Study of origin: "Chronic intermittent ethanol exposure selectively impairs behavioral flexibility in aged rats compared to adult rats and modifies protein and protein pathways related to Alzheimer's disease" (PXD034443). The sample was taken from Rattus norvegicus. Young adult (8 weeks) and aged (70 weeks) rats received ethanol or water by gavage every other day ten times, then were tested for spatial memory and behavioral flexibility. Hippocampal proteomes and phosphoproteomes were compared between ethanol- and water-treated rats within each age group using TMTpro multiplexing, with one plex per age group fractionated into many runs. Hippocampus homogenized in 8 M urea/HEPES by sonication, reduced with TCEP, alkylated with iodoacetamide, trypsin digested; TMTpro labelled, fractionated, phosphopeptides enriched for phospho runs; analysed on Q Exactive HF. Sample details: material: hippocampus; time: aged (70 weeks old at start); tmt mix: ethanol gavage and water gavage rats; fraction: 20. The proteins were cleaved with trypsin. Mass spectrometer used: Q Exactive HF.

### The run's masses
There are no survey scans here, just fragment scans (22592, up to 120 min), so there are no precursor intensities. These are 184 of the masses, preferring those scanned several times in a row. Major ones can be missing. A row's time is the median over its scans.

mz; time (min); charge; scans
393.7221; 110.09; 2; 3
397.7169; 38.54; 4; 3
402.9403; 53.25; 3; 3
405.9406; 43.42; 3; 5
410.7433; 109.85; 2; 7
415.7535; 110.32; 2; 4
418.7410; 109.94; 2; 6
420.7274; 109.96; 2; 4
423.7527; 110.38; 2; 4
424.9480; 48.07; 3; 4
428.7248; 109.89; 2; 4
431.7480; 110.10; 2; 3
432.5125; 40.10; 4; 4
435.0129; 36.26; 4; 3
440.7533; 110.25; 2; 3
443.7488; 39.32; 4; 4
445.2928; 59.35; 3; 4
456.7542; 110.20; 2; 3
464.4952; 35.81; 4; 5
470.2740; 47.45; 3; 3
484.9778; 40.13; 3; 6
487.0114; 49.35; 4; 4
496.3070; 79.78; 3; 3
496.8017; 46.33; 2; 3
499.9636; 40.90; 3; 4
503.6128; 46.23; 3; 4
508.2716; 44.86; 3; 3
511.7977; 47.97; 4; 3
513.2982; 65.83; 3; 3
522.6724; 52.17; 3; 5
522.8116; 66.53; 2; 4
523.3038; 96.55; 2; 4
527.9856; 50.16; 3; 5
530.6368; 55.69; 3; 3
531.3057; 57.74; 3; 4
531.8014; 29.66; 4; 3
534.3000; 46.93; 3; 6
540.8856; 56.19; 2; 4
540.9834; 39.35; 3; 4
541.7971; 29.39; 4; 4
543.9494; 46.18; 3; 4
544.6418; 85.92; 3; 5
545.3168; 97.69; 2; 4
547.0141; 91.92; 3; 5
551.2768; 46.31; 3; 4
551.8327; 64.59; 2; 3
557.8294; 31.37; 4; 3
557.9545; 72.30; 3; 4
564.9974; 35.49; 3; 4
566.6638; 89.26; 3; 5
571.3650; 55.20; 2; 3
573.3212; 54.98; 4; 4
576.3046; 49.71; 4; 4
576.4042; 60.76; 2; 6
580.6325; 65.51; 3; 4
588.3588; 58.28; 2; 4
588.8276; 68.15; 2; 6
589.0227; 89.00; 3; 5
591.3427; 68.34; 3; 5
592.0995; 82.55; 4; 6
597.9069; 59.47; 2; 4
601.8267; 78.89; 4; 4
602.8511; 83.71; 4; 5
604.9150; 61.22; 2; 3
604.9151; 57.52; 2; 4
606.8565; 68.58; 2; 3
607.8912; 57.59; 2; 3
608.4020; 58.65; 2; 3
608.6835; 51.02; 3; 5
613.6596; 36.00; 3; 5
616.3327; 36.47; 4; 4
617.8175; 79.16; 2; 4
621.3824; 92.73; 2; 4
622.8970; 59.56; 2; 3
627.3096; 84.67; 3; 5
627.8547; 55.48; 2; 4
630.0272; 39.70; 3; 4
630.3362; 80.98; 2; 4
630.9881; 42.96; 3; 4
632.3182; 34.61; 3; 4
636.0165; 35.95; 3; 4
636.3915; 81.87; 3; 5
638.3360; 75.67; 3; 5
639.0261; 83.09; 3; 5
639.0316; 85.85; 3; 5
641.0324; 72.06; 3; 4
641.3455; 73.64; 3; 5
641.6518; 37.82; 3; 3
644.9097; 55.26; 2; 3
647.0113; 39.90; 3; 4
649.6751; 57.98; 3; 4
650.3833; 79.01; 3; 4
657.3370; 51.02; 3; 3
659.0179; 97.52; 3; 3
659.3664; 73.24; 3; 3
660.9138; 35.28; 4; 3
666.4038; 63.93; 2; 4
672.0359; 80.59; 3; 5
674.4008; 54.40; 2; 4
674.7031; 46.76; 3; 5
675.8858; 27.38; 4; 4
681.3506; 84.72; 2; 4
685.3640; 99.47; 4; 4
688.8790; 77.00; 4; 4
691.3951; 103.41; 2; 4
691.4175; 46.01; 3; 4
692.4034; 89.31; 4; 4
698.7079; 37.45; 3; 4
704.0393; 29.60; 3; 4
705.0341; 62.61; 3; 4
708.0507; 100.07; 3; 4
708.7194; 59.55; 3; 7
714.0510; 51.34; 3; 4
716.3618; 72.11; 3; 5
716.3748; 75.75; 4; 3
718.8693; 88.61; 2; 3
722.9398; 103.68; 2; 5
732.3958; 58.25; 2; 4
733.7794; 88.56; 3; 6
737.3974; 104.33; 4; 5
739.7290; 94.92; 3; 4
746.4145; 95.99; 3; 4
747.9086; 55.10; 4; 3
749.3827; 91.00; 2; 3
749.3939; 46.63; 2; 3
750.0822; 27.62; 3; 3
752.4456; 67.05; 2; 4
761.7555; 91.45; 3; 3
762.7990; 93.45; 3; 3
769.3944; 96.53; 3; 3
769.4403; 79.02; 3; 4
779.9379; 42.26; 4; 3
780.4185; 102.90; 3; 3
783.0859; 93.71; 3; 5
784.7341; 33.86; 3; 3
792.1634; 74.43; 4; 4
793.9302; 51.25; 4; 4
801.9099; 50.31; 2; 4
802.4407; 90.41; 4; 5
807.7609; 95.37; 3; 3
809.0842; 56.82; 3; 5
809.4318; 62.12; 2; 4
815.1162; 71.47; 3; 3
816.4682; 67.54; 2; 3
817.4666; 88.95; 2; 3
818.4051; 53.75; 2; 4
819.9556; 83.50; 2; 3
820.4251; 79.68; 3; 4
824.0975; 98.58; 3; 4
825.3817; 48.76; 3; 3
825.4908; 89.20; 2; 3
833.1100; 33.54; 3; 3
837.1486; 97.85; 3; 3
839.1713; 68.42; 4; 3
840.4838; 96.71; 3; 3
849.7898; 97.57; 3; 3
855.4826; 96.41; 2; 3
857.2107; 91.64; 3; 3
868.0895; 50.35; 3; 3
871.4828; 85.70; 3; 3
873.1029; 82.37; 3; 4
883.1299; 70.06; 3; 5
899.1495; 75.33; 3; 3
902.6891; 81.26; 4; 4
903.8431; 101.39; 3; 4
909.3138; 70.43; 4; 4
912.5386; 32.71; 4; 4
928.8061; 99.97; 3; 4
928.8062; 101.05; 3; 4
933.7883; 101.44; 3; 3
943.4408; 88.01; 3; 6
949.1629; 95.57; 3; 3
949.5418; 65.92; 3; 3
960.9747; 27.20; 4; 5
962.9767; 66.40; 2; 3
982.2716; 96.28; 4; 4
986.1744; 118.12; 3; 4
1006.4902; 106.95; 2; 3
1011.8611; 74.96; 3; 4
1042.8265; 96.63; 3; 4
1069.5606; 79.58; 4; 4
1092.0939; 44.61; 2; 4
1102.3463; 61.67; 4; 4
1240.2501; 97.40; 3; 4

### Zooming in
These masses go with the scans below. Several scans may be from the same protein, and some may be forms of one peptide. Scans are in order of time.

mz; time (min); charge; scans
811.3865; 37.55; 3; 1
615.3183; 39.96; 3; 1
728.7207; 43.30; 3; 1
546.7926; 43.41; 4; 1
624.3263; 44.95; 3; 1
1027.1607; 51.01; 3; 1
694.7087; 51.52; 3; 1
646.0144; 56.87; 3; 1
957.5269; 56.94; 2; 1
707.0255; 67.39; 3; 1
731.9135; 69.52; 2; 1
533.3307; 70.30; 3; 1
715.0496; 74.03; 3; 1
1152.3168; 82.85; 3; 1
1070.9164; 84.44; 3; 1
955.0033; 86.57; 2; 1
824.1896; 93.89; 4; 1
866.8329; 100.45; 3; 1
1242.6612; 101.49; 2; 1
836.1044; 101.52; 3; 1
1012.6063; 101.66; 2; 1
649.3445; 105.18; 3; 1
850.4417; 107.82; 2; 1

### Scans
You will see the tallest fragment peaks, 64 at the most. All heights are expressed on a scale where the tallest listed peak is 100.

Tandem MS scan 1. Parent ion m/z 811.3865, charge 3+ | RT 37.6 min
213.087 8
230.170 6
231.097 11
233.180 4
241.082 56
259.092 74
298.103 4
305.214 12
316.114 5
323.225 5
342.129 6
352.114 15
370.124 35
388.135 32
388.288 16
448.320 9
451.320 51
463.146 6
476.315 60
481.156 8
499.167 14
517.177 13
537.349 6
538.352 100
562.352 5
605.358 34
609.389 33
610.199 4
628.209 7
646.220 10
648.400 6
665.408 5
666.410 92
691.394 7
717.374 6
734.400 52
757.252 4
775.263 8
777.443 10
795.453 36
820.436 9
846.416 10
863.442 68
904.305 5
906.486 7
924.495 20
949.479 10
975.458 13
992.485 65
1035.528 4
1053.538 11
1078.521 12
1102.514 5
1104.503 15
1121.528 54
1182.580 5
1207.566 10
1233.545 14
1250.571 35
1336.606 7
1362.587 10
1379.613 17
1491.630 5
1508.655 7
Matched peaks: 451.320 = y1+, 259.092 = b2+, 388.135 = b3+, 517.177 = b4+, 646.220 = b5+, 775.263 = b6+, 1207.566 = b7+, 1336.606 = b8+, 562.352 = y2-H2O+, 691.394 = y3-H2O+, 820.436 = y4-H2O+, 949.479 = y5-H2O+, 1078.521 = y6-H2O+, 241.082 = b2-H2O+, 370.124 = b3-H2O+, 499.167 = b4-H2O+, 628.209 = b5-H2O+, 757.252 = b6-H2O+, 231.097 = a2+, 305.214 = whole tag
ID: EEEEEEK[+304.2071]EEEEEEK[+304.2071] 99%
Protein: Chromogranin-A (Chga, P10354)

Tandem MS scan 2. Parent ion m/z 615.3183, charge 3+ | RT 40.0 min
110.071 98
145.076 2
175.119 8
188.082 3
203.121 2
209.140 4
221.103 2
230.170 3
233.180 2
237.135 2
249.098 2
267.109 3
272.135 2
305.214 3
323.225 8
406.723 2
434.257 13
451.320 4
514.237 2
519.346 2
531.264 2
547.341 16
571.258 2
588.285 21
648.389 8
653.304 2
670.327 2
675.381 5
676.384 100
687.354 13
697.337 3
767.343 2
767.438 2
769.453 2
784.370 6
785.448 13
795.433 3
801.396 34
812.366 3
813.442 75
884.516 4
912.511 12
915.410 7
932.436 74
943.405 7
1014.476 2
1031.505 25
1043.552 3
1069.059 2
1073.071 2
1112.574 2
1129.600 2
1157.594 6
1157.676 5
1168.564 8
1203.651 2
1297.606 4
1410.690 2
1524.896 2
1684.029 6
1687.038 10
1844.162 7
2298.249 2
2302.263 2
Matched peaks: 175.119 = y1+, 531.264 = y4+, 588.285 = y5+, 687.354 = y6+, 801.396 = y7+, 932.436 = y8+, 1031.505 = y9+, 1168.564 = y10+, 1297.606 = y11+, 1410.690 = y12+, 434.257 = b1+, 547.341 = b2+, 676.384 = b3+, 813.442 = b4+, 912.511 = b5+, 1043.552 = b6+, 1157.594 = b7+, 272.135 = y2-NH3+, 514.237 = y4-NH3+, 571.258 = y5-NH3+, 670.327 = y6-NH3+, 784.370 = y7-NH3+, 915.410 = y8-NH3+, 1014.476 = y9-NH3+, 697.337 = y12-NH3++, 795.433 = b4-H2O+, 519.346 = a2+, 648.389 = a3+, 785.448 = a4+, 884.516 = a5+, 1129.600 = a7+, 209.140 = internal HV-CO, 237.135 = internal HV, 249.098 = internal EH-H2O, 267.109 = internal EH, 110.071 = immonium H, 305.214 = whole tag
ID: [+304.2071]-EIEHVMNVGNQNR 99%
Protein: Kinesin-like protein (Kif3b, A0ABK0LAF7)

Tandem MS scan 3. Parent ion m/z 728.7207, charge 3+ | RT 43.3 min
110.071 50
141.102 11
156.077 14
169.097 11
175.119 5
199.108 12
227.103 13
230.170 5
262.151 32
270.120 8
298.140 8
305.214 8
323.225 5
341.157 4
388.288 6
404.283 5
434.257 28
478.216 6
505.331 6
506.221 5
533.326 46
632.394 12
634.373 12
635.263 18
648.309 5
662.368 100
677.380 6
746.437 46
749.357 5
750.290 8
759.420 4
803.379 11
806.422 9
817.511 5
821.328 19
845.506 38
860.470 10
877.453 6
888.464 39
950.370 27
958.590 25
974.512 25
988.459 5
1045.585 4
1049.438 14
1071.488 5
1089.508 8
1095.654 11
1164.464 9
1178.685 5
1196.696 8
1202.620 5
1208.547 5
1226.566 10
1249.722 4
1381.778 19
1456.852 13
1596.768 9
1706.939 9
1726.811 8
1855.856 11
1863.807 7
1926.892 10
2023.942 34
Matched peaks: 156.077 = y1+, 270.120 = y2+, 341.157 = y3+, 478.216 = y4+, 803.379 = y7+, 988.459 = y9+, 1089.508 = y10+, 1226.566 = y11+, 404.283 = b1+, 533.326 = b2+, 632.394 = b3+, 746.437 = b4+, 845.506 = b5+, 958.590 = b6+, 1095.654 = b7+, 1196.696 = b8+, 634.373 = b9++, 1381.778 = b10+, 1706.939 = b13+, 1071.488 = y10-H2O+, 1208.547 = y11-H2O+, 1178.685 = b8-H2O+, 1249.722 = b9-H2O+, 505.331 = a2+, 817.511 = a5+, 648.309 = internal PVEHAN, 110.071 = immonium H, 305.214 = whole tag
ID: [+304.2071]-VEVNVIHTANPVEHANH 99%
Protein: Calsyntenin-1 (Clstn1, Q6Q0N0)

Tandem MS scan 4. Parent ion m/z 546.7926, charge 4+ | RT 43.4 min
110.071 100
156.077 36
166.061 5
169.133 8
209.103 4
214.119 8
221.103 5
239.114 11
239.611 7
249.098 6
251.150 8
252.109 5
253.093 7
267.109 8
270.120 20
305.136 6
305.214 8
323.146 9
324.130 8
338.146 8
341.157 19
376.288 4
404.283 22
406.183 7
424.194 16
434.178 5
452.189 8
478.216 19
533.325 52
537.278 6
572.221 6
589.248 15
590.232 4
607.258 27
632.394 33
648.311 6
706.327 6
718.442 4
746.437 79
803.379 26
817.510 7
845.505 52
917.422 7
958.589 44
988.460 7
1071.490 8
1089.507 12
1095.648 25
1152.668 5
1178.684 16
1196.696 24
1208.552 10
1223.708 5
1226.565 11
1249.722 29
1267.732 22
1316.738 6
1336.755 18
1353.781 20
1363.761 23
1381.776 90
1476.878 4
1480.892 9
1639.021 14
Same neutral mass as scan 3, in a different charge state and at about the same time. Recurring here: that scan's y1+, y2+, y3+, y4+, y7+, y9+, y10+ and y11+.
Matched peaks: 156.077 = y1+, 270.120 = y2+, 341.157 = y3+, 478.216 = y4+, 239.611 = y4++, 607.258 = y5+, 706.327 = y6+, 803.379 = y7+, 917.422 = y8+, 988.460 = y9+, 1089.507 = y10+, 1226.565 = y11+, 404.283 = b1+, 533.325 = b2+, 632.394 = b3+, 746.437 = b4+, 845.505 = b5+, 958.589 = b6+, 1095.648 = b7+, 1196.696 = b8+, 1267.732 = b9+, 1381.776 = b10+, 252.109 = y2-H2O+, 253.093 = y2-NH3+, 323.146 = y3-H2O+, 324.130 = y3-NH3+, 589.248 = y5-H2O+, 590.232 = y5-NH3+, 1071.490 = y10-H2O+, 1208.552 = y11-H2O+, 1178.684 = b8-H2O+, 1249.722 = b9-H2O+, 1363.761 = b10-H2O+, 376.288 = a1+, 718.442 = a4+, 817.510 = a5+, 1353.781 = a10+, 209.103 = internal HA, 214.119 = internal VN, 221.103 = internal HT-H2O, 239.114 = internal HT, 249.098 = internal EH-H2O, 251.150 = internal IH, 267.109 = internal EH, 338.146 = internal EHA, 424.194 = internal HTAN, 452.189 = internal EHAN, 648.311 = internal PVEHAN, 110.071 = immonium H, 305.214 = whole tag
ID: [+304.2071]-VEVNVIHTANPVEHANH 99%
Protein: Calsyntenin-1 (Clstn1, Q6Q0N0)

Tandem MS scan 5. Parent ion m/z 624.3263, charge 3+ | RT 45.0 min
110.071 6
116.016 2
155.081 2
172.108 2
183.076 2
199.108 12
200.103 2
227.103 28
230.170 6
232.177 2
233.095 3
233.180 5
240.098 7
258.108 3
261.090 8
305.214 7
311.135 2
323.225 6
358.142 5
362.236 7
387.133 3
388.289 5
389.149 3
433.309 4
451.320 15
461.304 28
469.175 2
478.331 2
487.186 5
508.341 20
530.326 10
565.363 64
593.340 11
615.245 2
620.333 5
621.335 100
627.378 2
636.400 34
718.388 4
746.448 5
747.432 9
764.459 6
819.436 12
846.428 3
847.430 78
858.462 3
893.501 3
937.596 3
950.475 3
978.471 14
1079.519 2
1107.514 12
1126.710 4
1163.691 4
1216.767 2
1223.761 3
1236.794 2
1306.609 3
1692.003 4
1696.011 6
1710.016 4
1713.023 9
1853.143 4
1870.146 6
Matched peaks: 451.320 = y1+, 508.341 = y2+, 565.363 = y3+, 636.400 = y4+, 764.459 = y5+, 893.501 = y6+, 362.236 = b1+, 461.304 = b2+, 621.335 = b3+, 718.388 = b4+, 847.430 = b5+, 978.471 = b6+, 1107.514 = b7+, 1306.609 = b9+, 747.432 = y5-NH3+, 433.309 = a2+, 593.340 = a3+, 819.436 = a5+, 950.475 = a6+, 1079.519 = a7+, 172.108 = internal QA-CO, 199.108 = internal PE-CO, 200.103 = internal QA, 227.103 = internal PE, 233.095 = internal EM-CO, 240.098 = internal EQ-H2O, 258.108 = internal EQ, 261.090 = internal EM, 358.142 = internal PEM, 387.133 = internal C[+57.0215]PE, 389.149 = internal MEQ, 487.186 = internal PEME, 615.245 = internal PEMEQ, 305.214 = whole tag
ID: [+304.2071]-GVC[+57.0215]PEMEQAGGK[+304.2071] 99%
Protein: Metabotropic glutamate receptor 7 (Grm7, P35400)

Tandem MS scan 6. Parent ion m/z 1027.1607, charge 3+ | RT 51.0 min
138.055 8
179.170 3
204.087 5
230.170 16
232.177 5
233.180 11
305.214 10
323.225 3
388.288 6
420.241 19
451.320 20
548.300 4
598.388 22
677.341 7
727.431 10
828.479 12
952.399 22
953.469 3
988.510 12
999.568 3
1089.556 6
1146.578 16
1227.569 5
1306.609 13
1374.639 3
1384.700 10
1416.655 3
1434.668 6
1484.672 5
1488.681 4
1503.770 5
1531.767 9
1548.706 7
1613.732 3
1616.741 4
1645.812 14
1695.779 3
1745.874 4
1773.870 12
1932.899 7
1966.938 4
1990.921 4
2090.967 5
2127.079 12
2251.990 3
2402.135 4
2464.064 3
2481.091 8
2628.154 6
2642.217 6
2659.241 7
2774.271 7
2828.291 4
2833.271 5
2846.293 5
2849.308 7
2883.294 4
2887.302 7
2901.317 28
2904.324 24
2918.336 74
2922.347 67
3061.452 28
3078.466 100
Matched peaks: 451.320 = y1+, 598.388 = y2+, 727.431 = y3+, 828.479 = y4+, 988.510 = y5+, 1089.556 = y6+, 1146.578 = y7+, 1306.609 = y8+, 1434.668 = y9+, 1548.706 = y10+, 1695.779 = y11+, 420.241 = b1+, 548.300 = b2+, 677.341 = b3+, 952.399 = b5+, 1384.700 = b6+, 1531.767 = b7+, 1645.812 = b8+, 1773.870 = b9+, 1990.921 = b11+, 2251.990 = b13+, 1416.655 = y9-H2O+, 2642.217 = y16-H2O+, 2464.064 = b15-H2O+, 1503.770 = a7+, 1745.874 = a9+, 305.214 = whole tag
ID: [+304.2071]-DQEC[+57.0215]DK[+304.2071]FNQC[+57.0215]GTC[+57.0215]TEFK[+304.2071] 99%
Protein: Cathepsin Z (Ctsz, Q9R1T3)

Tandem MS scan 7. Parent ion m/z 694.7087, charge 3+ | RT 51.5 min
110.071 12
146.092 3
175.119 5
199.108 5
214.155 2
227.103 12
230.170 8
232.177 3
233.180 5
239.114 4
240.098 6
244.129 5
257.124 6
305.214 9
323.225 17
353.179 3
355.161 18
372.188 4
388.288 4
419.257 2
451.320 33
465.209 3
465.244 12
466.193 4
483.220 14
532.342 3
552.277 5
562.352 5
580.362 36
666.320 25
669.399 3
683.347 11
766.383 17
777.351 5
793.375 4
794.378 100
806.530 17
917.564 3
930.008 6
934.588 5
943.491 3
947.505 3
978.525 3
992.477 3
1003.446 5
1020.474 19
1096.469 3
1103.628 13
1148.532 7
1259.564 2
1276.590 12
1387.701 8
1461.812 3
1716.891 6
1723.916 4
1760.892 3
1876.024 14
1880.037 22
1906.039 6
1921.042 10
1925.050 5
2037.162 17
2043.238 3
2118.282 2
Matched peaks: 451.320 = y1+, 580.362 = y2+, 806.530 = y4+, 934.588 = y5+, 465.244 = b1+, 552.277 = b2+, 666.320 = b3+, 794.378 = b4+, 1020.474 = b6+, 1148.532 = b7+, 1276.590 = b8+, 562.352 = y2-H2O+, 917.564 = y5-NH3+, 777.351 = b4-NH3+, 1003.446 = b6-NH3+, 1259.564 = b8-NH3+, 766.383 = a4+, 992.477 = a6+, 199.108 = internal PE-CO, 227.103 = internal PE, 257.124 = internal QQ, 355.161 = internal QPE, 483.220 = internal QPEQ, 305.214 = whole tag
ID: [+304.2071]-C[+57.0215]SNQPEQQILEK[+304.2071] 99%
Protein: Tubulin-specific chaperone E (Tbce, Q5FVQ9)

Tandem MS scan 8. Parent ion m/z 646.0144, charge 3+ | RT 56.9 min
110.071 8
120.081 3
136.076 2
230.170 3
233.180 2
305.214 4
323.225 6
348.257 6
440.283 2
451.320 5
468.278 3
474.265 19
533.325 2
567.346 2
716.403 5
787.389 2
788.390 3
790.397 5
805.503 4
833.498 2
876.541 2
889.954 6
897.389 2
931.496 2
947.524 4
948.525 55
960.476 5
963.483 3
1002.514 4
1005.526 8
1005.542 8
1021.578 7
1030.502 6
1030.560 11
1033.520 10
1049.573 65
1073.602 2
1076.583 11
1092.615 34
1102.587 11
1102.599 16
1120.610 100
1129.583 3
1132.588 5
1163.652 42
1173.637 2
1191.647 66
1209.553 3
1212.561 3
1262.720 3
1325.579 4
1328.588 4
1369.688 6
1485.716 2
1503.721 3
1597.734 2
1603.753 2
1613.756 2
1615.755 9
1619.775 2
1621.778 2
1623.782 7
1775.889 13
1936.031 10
Matched peaks: none
ID: no peptide assigned

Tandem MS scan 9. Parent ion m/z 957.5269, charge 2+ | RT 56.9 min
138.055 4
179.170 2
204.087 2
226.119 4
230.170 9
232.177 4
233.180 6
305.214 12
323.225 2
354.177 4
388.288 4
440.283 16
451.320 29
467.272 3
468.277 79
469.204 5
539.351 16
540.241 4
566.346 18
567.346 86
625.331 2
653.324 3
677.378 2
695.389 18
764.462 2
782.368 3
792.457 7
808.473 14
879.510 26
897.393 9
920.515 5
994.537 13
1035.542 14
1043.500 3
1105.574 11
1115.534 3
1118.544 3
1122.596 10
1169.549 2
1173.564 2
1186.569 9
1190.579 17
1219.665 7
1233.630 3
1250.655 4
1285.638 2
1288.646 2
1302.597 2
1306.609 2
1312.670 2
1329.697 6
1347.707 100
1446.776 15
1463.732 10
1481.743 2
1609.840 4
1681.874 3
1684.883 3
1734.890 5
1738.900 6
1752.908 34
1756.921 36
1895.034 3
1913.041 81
Matched peaks: 451.320 = y1+, 566.346 = y2+, 695.389 = y3+, 808.473 = y4+, 879.510 = y5+, 994.537 = y6+, 1122.596 = y7+, 1250.655 = y8+, 1347.707 = y9+, 1446.776 = y10+, 468.277 = b1+, 567.346 = b2+, 792.457 = b4+, 920.515 = b5+, 1035.542 = b6+, 1219.665 = b8+, 1463.732 = b10+, 677.378 = y3-H2O+, 1105.574 = y7-NH3+, 1233.630 = y8-NH3+, 1329.697 = y9-H2O+, 440.283 = a1+, 539.351 = a2+, 764.462 = a4+, 226.119 = internal PQ, 354.177 = internal PQQ, 469.204 = internal PQQD, 540.241 = internal PQQDA, 653.324 = internal PQQDAL, 305.214 = whole tag
ID: [+304.2071]-YVPQQDALEDK[+304.2071] 99%
Protein: FERM, ARHGEF and pleckstrin domain-containing protein 1 (Farp1, F1LYQ8)

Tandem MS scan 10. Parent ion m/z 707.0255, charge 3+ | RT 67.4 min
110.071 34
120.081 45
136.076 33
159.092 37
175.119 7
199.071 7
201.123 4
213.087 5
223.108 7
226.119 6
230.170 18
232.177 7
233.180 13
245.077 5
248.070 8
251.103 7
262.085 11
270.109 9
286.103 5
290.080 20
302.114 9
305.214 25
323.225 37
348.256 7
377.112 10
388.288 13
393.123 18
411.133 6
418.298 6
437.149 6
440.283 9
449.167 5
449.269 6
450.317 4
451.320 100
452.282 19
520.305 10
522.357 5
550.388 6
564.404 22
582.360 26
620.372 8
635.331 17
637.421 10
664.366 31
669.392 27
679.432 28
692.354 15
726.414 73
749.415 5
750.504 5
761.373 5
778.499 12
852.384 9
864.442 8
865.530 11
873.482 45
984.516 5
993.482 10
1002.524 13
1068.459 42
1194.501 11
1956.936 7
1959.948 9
Matched peaks: 451.320 = y1+, 564.404 = y2+, 679.432 = y3+, 778.499 = y4+, 865.530 = y5+, 449.269 = b2+, 520.305 = b3+, 635.331 = b4+, 692.354 = b5+, 852.384 = b6+, 1068.459 = b8+, 377.112 = internal C[+57.0215]TD, 159.092 = immonium W, 305.214 = whole tag
ID: [+304.2071]-GSADGC[+57.0215]TDWSVDIK[+304.2071] 99%
Protein: Interleukin-1 receptor accessory protein-like 1 (Il1rapl1, P59824)

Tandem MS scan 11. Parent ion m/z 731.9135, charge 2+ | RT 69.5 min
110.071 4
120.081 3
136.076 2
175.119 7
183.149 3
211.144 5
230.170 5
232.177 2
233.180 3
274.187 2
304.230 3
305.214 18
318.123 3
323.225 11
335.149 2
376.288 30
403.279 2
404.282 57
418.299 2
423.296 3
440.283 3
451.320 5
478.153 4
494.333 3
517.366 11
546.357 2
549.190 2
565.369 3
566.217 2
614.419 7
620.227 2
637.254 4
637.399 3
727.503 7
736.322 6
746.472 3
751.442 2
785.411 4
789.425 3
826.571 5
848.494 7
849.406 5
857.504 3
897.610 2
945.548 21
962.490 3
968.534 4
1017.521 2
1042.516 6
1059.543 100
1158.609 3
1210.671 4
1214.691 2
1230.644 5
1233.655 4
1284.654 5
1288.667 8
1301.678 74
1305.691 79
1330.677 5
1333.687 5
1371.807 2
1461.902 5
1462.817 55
Matched peaks: 175.119 = y1+, 335.149 = y2+, 566.217 = y4+, 637.254 = y5+, 736.322 = y6+, 849.406 = y7+, 962.490 = y8+, 1059.543 = y9+, 404.282 = b1+, 614.419 = b3+, 727.503 = b4+, 826.571 = b5+, 897.610 = b6+, 318.123 = y2-NH3+, 478.153 = y3-NH3+, 549.190 = y4-NH3+, 620.227 = y5-NH3+, 1042.516 = y9-NH3+, 376.288 = a1+, 1462.817 = precursor+, 423.296 = internal PLIV, 494.333 = internal PLIVA, 565.369 = internal PLIVAA, 305.214 = whole tag
ID: [+304.2071]-VPLIVAAC[+57.0215]C[+57.0215]R 99%
Protein: Rho GTPase activating protein 23 (Arhgap23, F1M2D4)

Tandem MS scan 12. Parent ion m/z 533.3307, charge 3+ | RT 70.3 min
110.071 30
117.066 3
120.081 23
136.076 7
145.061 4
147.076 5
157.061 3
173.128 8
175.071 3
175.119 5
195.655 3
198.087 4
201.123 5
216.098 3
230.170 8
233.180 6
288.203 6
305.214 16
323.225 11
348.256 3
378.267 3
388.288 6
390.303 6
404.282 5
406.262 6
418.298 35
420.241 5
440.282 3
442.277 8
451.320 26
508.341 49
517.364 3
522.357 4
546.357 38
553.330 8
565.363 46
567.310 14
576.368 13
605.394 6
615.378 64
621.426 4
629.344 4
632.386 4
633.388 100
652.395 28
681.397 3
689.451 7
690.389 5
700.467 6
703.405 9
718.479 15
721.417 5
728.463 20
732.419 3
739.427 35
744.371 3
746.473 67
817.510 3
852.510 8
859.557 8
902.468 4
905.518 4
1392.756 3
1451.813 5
Matched peaks: 451.320 = y1+, 508.341 = y2+, 565.363 = y3+, 652.395 = y4+, 739.427 = y5+, 852.510 = y6+, 418.298 = b1+, 546.357 = b2+, 633.388 = b3+, 746.473 = b4+, 859.557 = b5+, 721.417 = y5-H2O+, 615.378 = b3-H2O+, 728.463 = b4-H2O+, 390.303 = a1+, 605.394 = a3+, 718.479 = a4+, 117.066 = internal SG-CO, 145.061 = internal SG, 147.076 = internal SS-CO, 157.061 = internal SS-H2O, 173.128 = internal SI-CO, 175.071 = internal SS, 198.087 = internal QS-H2O, 201.123 = internal SI, 216.098 = internal QS, 305.214 = whole tag
ID: [+304.2071]-IQSILSSGGK[+304.2071] 99%
Protein: Ganglioside GM2 activator (Gm2a, A0A8I6A5G9)

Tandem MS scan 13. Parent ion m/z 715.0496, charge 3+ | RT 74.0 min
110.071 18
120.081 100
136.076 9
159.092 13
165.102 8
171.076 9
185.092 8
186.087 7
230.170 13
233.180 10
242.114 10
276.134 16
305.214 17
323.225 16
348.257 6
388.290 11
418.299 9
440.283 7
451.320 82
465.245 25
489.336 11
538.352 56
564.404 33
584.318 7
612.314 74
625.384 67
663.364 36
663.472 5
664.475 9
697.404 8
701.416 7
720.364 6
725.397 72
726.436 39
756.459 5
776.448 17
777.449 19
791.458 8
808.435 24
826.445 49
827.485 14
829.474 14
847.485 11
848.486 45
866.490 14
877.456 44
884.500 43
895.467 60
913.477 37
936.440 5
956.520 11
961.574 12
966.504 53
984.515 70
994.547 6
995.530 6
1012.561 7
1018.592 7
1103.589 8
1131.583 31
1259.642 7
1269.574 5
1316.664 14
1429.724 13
Matched peaks: 451.320 = y1+, 538.352 = y2+, 625.384 = y3+, 726.436 = y4+, 827.485 = y5+, 884.500 = y6+, 1012.561 = y7+, 465.245 = b1+, 612.314 = b2+, 725.397 = b3+, 826.445 = b4+, 913.477 = b5+, 984.515 = b6+, 1131.583 = b7+, 1259.642 = b8+, 1316.664 = b9+, 866.490 = y6-H2O+, 994.547 = y7-H2O+, 995.530 = y7-NH3+, 808.435 = b4-H2O+, 895.467 = b5-H2O+, 966.504 = b6-H2O+, 584.318 = a2+, 697.404 = a3+, 956.520 = a6+, 1103.589 = a7+, 186.087 = internal QG, 276.134 = internal FQ, 120.081 = immonium F, 305.214 = whole tag
ID: [+304.2071]-C[+57.0215]FLTSAFQGTTSSK[+304.2071] 99%
Protein: Rho GTPase activating protein 25 (Arhgap25, A0A8I6A5M6)

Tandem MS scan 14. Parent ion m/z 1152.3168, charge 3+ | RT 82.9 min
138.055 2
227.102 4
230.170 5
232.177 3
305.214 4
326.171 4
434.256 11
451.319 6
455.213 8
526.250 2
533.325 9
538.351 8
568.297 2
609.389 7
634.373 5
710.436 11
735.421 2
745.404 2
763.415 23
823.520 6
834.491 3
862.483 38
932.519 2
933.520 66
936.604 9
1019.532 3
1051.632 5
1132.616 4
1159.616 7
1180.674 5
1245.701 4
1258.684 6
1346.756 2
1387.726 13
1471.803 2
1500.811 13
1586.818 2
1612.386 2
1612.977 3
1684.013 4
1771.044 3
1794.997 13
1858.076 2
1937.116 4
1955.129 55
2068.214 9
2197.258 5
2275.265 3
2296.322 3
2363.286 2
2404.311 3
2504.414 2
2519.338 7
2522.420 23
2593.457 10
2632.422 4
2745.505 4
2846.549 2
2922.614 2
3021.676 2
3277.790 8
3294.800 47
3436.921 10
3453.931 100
Matched peaks: 451.319 = y1+, 538.351 = y2+, 609.389 = y3+, 710.436 = y4+, 823.520 = y5+, 936.604 = y6+, 1051.632 = y7+, 1180.674 = y8+, 1612.977 = y9+, 1684.013 = y10+, 1771.044 = y11+, 1858.076 = y12+, 1955.129 = y13+, 2068.214 = y14+, 2197.258 = y15+, 2296.322 = y16+, 2522.420 = y18+, 2593.457 = y19+, 1346.756 = y20++, 2922.614 = y22+, 3021.676 = y23+, 434.256 = b1+, 533.325 = b2+, 634.373 = b3+, 763.415 = b4+, 862.483 = b5+, 933.520 = b6+, 1159.616 = b8+, 1258.684 = b9+, 1387.726 = b10+, 1500.811 = b11+, 2275.265 = b16+, 2404.311 = b17+, 2519.338 = b18+, 2632.422 = b19+, 2745.505 = b20+, 2846.549 = b21+, 1937.116 = y13-H2O+, 2504.414 = y18-H2O+, 745.404 = b4-H2O+, 735.421 = a4+, 834.491 = a5+, 227.102 = internal PE, 326.171 = internal PEV, 455.213 = internal PEVE, 568.297 = internal PEVEI, 305.214 = whole tag
ID: [+304.2071]-EVTEVAPEVEIPSSAK[+304.2071]EDLLTASK[+304.2071] 99%
Protein: Microtubule-associated protein (Map2, A0A8I6GHK9)

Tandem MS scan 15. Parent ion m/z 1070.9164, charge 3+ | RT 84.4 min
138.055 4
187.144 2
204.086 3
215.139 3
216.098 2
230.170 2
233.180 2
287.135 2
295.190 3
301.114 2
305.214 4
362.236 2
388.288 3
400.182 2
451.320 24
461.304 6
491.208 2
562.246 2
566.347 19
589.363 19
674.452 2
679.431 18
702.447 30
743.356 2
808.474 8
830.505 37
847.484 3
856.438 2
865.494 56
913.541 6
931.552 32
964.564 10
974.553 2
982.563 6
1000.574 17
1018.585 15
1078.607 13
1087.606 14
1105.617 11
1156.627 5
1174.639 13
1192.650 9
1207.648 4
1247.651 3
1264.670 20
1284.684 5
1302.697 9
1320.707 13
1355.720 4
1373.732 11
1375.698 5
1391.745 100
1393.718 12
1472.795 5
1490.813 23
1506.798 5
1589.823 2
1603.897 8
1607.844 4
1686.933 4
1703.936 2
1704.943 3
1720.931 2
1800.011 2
Matched peaks: 451.320 = y1+, 566.347 = y2+, 679.431 = y3+, 808.474 = y4+, 865.494 = y5+, 964.564 = y6+, 1078.607 = y7+, 1207.648 = y8+, 1264.670 = y9+, 1393.718 = y10+, 1506.798 = y11+, 1607.844 = y12+, 1720.931 = y13+, 362.236 = b1+, 461.304 = b2+, 589.363 = b3+, 702.447 = b4+, 830.505 = b5+, 931.552 = b6+, 1018.585 = b7+, 1105.617 = b8+, 1192.650 = b9+, 1320.707 = b10+, 1391.745 = b11+, 1490.813 = b12+, 1603.897 = b13+, 1704.943 = b14+, 847.484 = y5-H2O+, 1247.651 = y9-NH3+, 1589.823 = y12-H2O+, 913.541 = b6-H2O+, 1000.574 = b7-H2O+, 1087.606 = b8-H2O+, 1174.639 = b9-H2O+, 1302.697 = b10-H2O+, 1373.732 = b11-H2O+, 1472.795 = b12-H2O+, 1686.933 = b14-H2O+, 1800.011 = b15-H2O+, 674.452 = a4+, 187.144 = internal LT-CO, 215.139 = internal LT, 216.098 = internal SQ, 287.135 = internal SQA, 301.114 = internal GEN, 400.182 = internal GENV, 305.214 = whole tag
ID: [+304.2071]-GVQIQTSSSQAVLTLEGENVGELDK[+304.2071] 99%
Protein: Calsyntenin-1 (Clstn1, Q6Q0N0)

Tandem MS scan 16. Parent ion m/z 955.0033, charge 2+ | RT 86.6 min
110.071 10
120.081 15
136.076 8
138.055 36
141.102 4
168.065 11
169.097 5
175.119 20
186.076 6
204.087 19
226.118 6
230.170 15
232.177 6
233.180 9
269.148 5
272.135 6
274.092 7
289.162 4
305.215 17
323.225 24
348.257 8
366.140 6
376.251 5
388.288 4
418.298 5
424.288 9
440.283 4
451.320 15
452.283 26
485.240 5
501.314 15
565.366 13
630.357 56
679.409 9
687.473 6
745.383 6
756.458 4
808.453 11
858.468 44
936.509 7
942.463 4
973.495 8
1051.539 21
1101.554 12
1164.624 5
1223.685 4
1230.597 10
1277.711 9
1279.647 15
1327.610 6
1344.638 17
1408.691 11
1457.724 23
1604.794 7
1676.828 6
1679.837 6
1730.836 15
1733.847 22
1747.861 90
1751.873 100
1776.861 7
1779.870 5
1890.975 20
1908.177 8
Matched peaks: 175.119 = y1+, 289.162 = y2+, 501.314 = y4+, 630.357 = y5+, 745.383 = y6+, 858.468 = y7+, 973.495 = y8+, 1101.554 = y9+, 1230.597 = y10+, 1344.638 = y11+, 1457.724 = y12+, 452.283 = b1+, 565.366 = b2+, 679.409 = b3+, 808.453 = b4+, 936.509 = b5+, 1051.539 = b6+, 1164.624 = b7+, 1279.647 = b8+, 1408.691 = b9+, 272.135 = y2-NH3+, 1327.610 = y11-NH3+, 424.288 = a1+, 120.081 = immonium F, 305.215 = whole tag
ID: [+304.2071]-FLNEQDLDELVNR 99%
Protein: Zinc fingers and homeoboxes protein 1 (Zhx1, Q8R515)

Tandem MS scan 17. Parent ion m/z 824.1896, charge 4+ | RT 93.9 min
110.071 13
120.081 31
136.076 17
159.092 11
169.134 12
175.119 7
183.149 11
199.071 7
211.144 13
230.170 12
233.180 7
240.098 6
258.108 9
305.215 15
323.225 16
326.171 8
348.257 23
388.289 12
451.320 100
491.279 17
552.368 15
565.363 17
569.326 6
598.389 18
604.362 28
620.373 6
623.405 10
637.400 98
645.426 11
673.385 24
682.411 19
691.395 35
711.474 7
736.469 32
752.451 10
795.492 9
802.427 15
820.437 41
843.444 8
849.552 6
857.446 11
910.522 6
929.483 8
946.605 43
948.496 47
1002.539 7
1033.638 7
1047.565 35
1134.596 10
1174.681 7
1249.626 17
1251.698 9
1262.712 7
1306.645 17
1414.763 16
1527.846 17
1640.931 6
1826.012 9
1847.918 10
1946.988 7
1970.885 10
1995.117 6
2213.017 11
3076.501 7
Matched peaks: 451.320 = y1+, 637.400 = y2+, 736.469 = y3+, 849.552 = y4+, 946.605 = y5+, 1033.638 = y6+, 1262.712 = y8+, 491.279 = b2+, 604.362 = b3+, 691.395 = b4+, 820.437 = b5+, 948.496 = b6+, 1047.565 = b7+, 1134.596 = b8+, 1249.626 = b9+, 1306.645 = b10+, 620.373 = y2-NH3+, 673.385 = b4-H2O+, 802.427 = b5-H2O+, 348.257 = a1+, 183.149 = internal PL-CO, 211.144 = internal PL, 240.098 = internal EQ-H2O, 258.108 = internal EQ, 326.171 = internal PVE, 159.092 = immonium W, 305.215 = whole tag
ID: [+304.2071]-ADLSEQVSN[+0.9840]GPVESVTLDNSPLVWK[+304.2071] 99%
Protein: Striatin 4 (Strn4, A0A8I6AK86)

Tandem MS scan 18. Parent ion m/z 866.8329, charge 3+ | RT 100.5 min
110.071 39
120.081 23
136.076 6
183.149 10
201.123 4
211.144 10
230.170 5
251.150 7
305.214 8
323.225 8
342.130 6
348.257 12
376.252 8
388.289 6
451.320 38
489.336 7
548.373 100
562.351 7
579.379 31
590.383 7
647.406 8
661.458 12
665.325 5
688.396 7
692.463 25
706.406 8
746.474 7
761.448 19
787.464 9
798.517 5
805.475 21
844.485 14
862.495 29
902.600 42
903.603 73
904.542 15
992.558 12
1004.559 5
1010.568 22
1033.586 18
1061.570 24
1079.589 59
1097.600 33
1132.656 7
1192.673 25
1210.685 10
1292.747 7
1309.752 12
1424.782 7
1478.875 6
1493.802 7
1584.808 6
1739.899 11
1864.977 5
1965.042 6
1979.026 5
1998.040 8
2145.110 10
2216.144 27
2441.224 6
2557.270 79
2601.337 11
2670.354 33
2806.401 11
Matched peaks: 451.320 = y1+, 579.379 = y2+, 692.463 = y3+, 902.600 = y5+, 376.252 = b1+, 489.336 = b2+, 590.383 = b3+, 647.406 = b4+, 761.448 = b5+, 862.495 = b6+, 562.351 = y2-NH3+, 844.485 = b6-H2O+, 348.257 = a1+, 120.081 = immonium F, 305.214 = whole tag
ID: [+304.2071]-ALTGNTFSLVDC[+57.0215]IPLLQK[+304.2071] 99%
Protein: Huntingtin (Htt, P51111)

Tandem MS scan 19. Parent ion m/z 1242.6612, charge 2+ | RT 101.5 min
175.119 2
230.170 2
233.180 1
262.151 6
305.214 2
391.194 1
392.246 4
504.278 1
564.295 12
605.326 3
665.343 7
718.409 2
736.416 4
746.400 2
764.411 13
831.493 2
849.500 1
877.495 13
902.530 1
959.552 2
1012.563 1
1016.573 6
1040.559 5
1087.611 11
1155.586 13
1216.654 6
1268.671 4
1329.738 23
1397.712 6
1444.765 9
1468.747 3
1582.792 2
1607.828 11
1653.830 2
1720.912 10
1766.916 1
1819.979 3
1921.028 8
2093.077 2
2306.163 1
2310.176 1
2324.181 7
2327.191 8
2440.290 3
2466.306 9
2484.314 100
Matched peaks: 175.119 = y1+, 262.151 = y2+, 391.194 = y3+, 504.278 = y4+, 605.326 = y5+, 718.409 = y6+, 831.493 = y7+, 902.530 = y8+, 959.552 = y9+, 1016.573 = y10+, 1087.611 = y11+, 1216.654 = y12+, 1329.738 = y13+, 1444.765 = y14+, 1607.828 = y15+, 1720.912 = y16+, 1819.979 = y17+, 1921.028 = y18+, 2093.077 = y20+, 392.246 = b1+, 564.295 = b3+, 665.343 = b4+, 764.411 = b5+, 877.495 = b6+, 1040.559 = b7+, 1155.586 = b8+, 1268.671 = b9+, 1397.712 = b10+, 1468.747 = b11+, 1582.792 = b13+, 1653.830 = b14+, 1766.916 = b15+, 746.400 = b5-H2O+, 736.416 = a5+, 849.500 = a6+, 1012.563 = a7+, 2484.314 = precursor+, 305.214 = whole tag
ID: [+304.2071]-SGDTVLYDLEAGGALLTLESR 99%
Protein: Striatin 4 (Strn4, A0A8I6AK86)

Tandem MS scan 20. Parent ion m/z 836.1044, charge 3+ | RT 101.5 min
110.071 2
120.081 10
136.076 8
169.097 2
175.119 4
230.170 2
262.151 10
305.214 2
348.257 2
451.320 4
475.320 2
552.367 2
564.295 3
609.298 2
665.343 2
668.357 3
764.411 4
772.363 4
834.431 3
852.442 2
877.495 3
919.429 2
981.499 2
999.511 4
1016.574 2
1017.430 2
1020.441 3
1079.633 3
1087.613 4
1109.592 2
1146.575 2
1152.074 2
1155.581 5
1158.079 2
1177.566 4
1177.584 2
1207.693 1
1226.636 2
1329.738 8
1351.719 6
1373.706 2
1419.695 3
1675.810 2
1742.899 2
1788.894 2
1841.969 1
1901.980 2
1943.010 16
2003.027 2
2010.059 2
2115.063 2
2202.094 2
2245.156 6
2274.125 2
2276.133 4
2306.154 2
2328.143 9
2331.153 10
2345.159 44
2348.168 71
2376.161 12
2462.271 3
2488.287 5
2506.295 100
Against scan 19, the neutral mass is about 21.98 Da heavier. Recurring here: scan 19's b4+, b5+, b6+, y1+, y2+, y10+, y11+ and y13+. Shifted by that mass: that scan's b8+ to 1177.566, b10+ to 1419.695, b14+ to 1675.810, b15+ to 1788.894, y16+ to 1742.899.
Matched peaks: 175.119 = y1+, 262.151 = y2+, 1016.574 = y10+, 1087.613 = y11+, 1329.738 = y13+, 1742.899 = y16+, 1841.969 = y17+, 1943.010 = y18+, 2115.063 = y20+, 564.295 = b3+, 665.343 = b4+, 764.411 = b5+, 877.495 = b6+, 1177.566 = b8+, 1419.695 = b10+, 1675.810 = b14+, 1788.894 = b15+, 1901.980 = b16+, 2003.027 = b17+, 2245.156 = b19+, 2506.295 = precursor+, 136.076 = immonium Y, 305.214 = whole tag
ID: [+304.2071]-SGDTVLYDLEAGGALLTLESR with a sodium ion in place of a proton (+21.982 Da); the site is not settled 90%
Protein: Striatin 4 (Strn4, A0A8I6AK86)

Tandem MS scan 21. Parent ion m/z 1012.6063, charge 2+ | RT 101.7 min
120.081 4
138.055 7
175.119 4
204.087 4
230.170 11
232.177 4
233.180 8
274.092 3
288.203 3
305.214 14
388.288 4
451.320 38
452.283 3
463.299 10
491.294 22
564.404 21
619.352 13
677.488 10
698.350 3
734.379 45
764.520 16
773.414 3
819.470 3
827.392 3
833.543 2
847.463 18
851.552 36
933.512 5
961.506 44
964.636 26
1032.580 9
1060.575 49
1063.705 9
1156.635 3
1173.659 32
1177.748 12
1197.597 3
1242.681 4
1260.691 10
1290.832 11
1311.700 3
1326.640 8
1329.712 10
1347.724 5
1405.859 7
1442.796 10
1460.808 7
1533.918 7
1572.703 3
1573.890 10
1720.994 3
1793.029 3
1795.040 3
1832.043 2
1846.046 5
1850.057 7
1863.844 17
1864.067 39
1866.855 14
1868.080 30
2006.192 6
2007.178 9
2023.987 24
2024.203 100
Matched peaks: 451.320 = y1+, 564.404 = y2+, 677.488 = y3+, 764.520 = y4+, 851.552 = y5+, 964.636 = y6+, 1063.705 = y7+, 1177.748 = y8+, 1290.832 = y9+, 1405.859 = y10+, 1533.918 = y11+, 491.294 = b1+, 619.352 = b2+, 734.379 = b3+, 847.463 = b4+, 961.506 = b5+, 1060.575 = b6+, 1173.659 = b7+, 1260.691 = b8+, 1347.724 = b9+, 1460.808 = b10+, 1573.890 = b11+, 833.543 = y5-H2O+, 1156.635 = b7-NH3+, 1242.681 = b8-H2O+, 1329.712 = b9-H2O+, 1442.796 = b10-H2O+, 463.299 = a1+, 819.470 = a4+, 933.512 = a5+, 1032.580 = a6+, 2024.203 = precursor+, 305.214 = whole tag
ID: [+304.2071]-WQDLNVISSLLK[+304.2071] 99%
Protein: Rho GTPase activating protein 23 (Arhgap23, F1M2D4)

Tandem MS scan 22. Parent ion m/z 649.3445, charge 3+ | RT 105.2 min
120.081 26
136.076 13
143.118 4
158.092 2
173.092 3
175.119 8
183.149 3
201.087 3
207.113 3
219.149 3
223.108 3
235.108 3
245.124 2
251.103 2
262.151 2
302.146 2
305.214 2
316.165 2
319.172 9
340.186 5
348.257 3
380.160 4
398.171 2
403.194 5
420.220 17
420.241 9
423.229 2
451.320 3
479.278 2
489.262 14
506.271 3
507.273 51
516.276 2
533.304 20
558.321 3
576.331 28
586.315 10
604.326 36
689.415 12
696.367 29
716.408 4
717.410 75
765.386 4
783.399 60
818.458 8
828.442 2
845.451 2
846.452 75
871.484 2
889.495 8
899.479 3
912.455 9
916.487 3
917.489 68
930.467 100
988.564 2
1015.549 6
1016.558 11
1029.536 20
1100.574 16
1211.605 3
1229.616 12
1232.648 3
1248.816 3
Matched peaks: 175.119 = y1+, 262.151 = y2+, 319.172 = y3+, 420.220 = y4+, 533.304 = y5+, 696.367 = y6+, 783.399 = y7+, 930.467 = y8+, 1029.536 = y9+, 1100.574 = y10+, 1229.616 = y11+, 420.241 = b1+, 507.273 = b2+, 604.326 = b3+, 717.410 = b4+, 846.452 = b5+, 917.489 = b6+, 1016.558 = b7+, 158.092 = y1-NH3+, 245.124 = y2-NH3+, 302.146 = y3-NH3+, 403.194 = y4-NH3+, 516.276 = y5-NH3+, 765.386 = y7-H2O+, 912.455 = y8-H2O+, 506.271 = y9-H2O++, 1211.605 = y11-H2O+, 489.262 = b2-H2O+, 586.315 = b3-H2O+, 828.442 = b5-H2O+, 899.479 = b6-H2O+, 1232.648 = b9-H2O+, 479.278 = a2+, 576.331 = a3+, 689.415 = a4+, 818.458 = a5+, 889.495 = a6+, 988.564 = a7+, 173.092 = internal EA-CO, 201.087 = internal EA, 207.113 = internal FS-CO, 223.108 = internal SY-CO, 235.108 = internal FS, 251.103 = internal SY, 340.186 = internal PIE, 380.160 = internal FSY-H2O, 398.171 = internal FSY, 120.081 = immonium F, 136.076 = immonium Y, 305.214 = whole tag
ID: [+304.2071]-DSPIEAVFSYLTGSR 99%
Protein: Nuclear pore complex protein Nup98-Nup96 (Nup98, P49793)

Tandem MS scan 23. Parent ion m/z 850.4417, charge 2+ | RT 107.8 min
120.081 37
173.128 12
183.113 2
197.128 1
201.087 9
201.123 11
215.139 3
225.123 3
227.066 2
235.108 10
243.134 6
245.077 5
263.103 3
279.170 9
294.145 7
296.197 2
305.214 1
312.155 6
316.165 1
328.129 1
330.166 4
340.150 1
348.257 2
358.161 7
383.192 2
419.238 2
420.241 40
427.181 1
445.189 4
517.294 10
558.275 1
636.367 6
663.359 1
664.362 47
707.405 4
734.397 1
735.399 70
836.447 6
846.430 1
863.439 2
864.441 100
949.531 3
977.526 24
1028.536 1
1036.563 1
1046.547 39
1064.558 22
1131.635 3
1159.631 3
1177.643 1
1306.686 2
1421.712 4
Matched peaks: 279.170 = y2+, 836.447 = y7+, 420.241 = b1+, 517.294 = b2+, 664.362 = b3+, 735.399 = b4+, 864.441 = b5+, 977.526 = b6+, 1064.558 = b7+, 1177.643 = b8+, 1306.686 = b9+, 1421.712 = b10+, 846.430 = b5-H2O+, 1046.547 = b7-H2O+, 1159.631 = b8-H2O+, 636.367 = a3+, 707.405 = a4+, 949.531 = a6+, 1036.563 = a7+, 173.128 = internal LS-CO, 183.113 = internal LS-H2O, 201.087 = internal AE, 201.123 = internal LS, 215.139 = internal EL-CO, 225.123 = internal EL-H2O, 227.066 = internal ED-H2O, 235.108 = internal DF-CO, 243.134 = internal EL, 245.077 = internal ED, 263.103 = internal DF, 312.155 = internal ELS-H2O, 316.165 = internal PFA, 330.166 = internal ELS, 340.150 = internal LED-H2O, 358.161 = internal LED, 120.081 = immonium F, 305.214 = whole tag
ID: [+304.2071]-DPFAELSLEDFL 99%
Protein: Phosphatidylinositol binding clathrin assembly protein (Picalm, A0A0G2JTT2)

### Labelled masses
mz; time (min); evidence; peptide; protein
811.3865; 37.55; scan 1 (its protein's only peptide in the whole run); EEEEEEK[+304.2071]EEEEEEK[+304.2071]; Chga (rests on one peptide)
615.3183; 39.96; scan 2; [+304.2071]-EIEHVMNVGNQNR; Kif3b
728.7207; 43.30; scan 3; [+304.2071]-VEVNVIHTANPVEHANH; Clstn1
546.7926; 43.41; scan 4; [+304.2071]-VEVNVIHTANPVEHANH; Clstn1
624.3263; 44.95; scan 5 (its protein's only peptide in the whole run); [+304.2071]-GVC[+57.0215]PEMEQAGGK[+304.2071]; Grm7 (rests on one peptide)
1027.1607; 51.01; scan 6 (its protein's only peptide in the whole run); [+304.2071]-DQEC[+57.0215]DK[+304.2071]FNQC[+57.0215]GTC[+57.0215]TEFK[+304.2071]; Ctsz (rests on one peptide)
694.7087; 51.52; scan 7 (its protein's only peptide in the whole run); [+304.2071]-C[+57.0215]SNQPEQQILEK[+304.2071]; Tbce (rests on one peptide)
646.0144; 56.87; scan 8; not assigned; -
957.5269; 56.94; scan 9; [+304.2071]-YVPQQDALEDK[+304.2071]; Farp1
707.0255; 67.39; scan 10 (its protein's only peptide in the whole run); [+304.2071]-GSADGC[+57.0215]TDWSVDIK[+304.2071]; Il1rapl1 (rests on one peptide)
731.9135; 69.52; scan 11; [+304.2071]-VPLIVAAC[+57.0215]C[+57.0215]R; Arhgap23
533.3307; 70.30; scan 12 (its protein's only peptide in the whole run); [+304.2071]-IQSILSSGGK[+304.2071]; Gm2a (rests on one peptide)
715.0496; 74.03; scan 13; [+304.2071]-C[+57.0215]FLTSAFQGTTSSK[+304.2071]; Arhgap25
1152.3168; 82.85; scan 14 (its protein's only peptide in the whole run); [+304.2071]-EVTEVAPEVEIPSSAK[+304.2071]EDLLTASK[+304.2071]; Map2 (rests on one peptide)
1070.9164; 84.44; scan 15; [+304.2071]-GVQIQTSSSQAVLTLEGENVGELDK[+304.2071]; Clstn1
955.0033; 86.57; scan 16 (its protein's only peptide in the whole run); [+304.2071]-FLNEQDLDELVNR; Zhx1 (rests on one peptide)
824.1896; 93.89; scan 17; [+304.2071]-ADLSEQVSN[+0.9840]GPVESVTLDNSPLVWK[+304.2071]; Strn4
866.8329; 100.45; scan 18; [+304.2071]-ALTGNTFSLVDC[+57.0215]IPLLQK[+304.2071]; Htt
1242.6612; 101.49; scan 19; [+304.2071]-SGDTVLYDLEAGGALLTLESR; Strn4
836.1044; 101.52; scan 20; [+304.2071]-SGDTVLYDLEAGGALLTLESR with a sodium ion in place of a proton (+21.982 Da); the site is not settled; Strn4
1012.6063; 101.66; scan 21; [+304.2071]-WQDLNVISSLLK[+304.2071]; Arhgap23
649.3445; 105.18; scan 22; [+304.2071]-DSPIEAVFSYLTGSR; Nup98
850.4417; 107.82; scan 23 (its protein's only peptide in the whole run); [+304.2071]-DPFAELSLEDFL; Picalm (rests on one peptide)

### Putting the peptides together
- Scans 3, 4 and 15: 2 peptides of Calsyntenin-1 (Clstn1, Q6Q0N0). These scans cover residues 547-571 and 779-795 of its 952 residues.
- Scans 11 and 21: 2 peptides of Rho GTPase activating protein 23 (Arhgap23, F1M2D4). These scans cover residues 946-955 and 998-1009 of its 1505 residues.
- Scans 17, 19 and 20: 2 peptides of Striatin 4 (Strn4, A0A8I6AK86). These scans cover residues 147-171 and 618-638 of its 759 residues.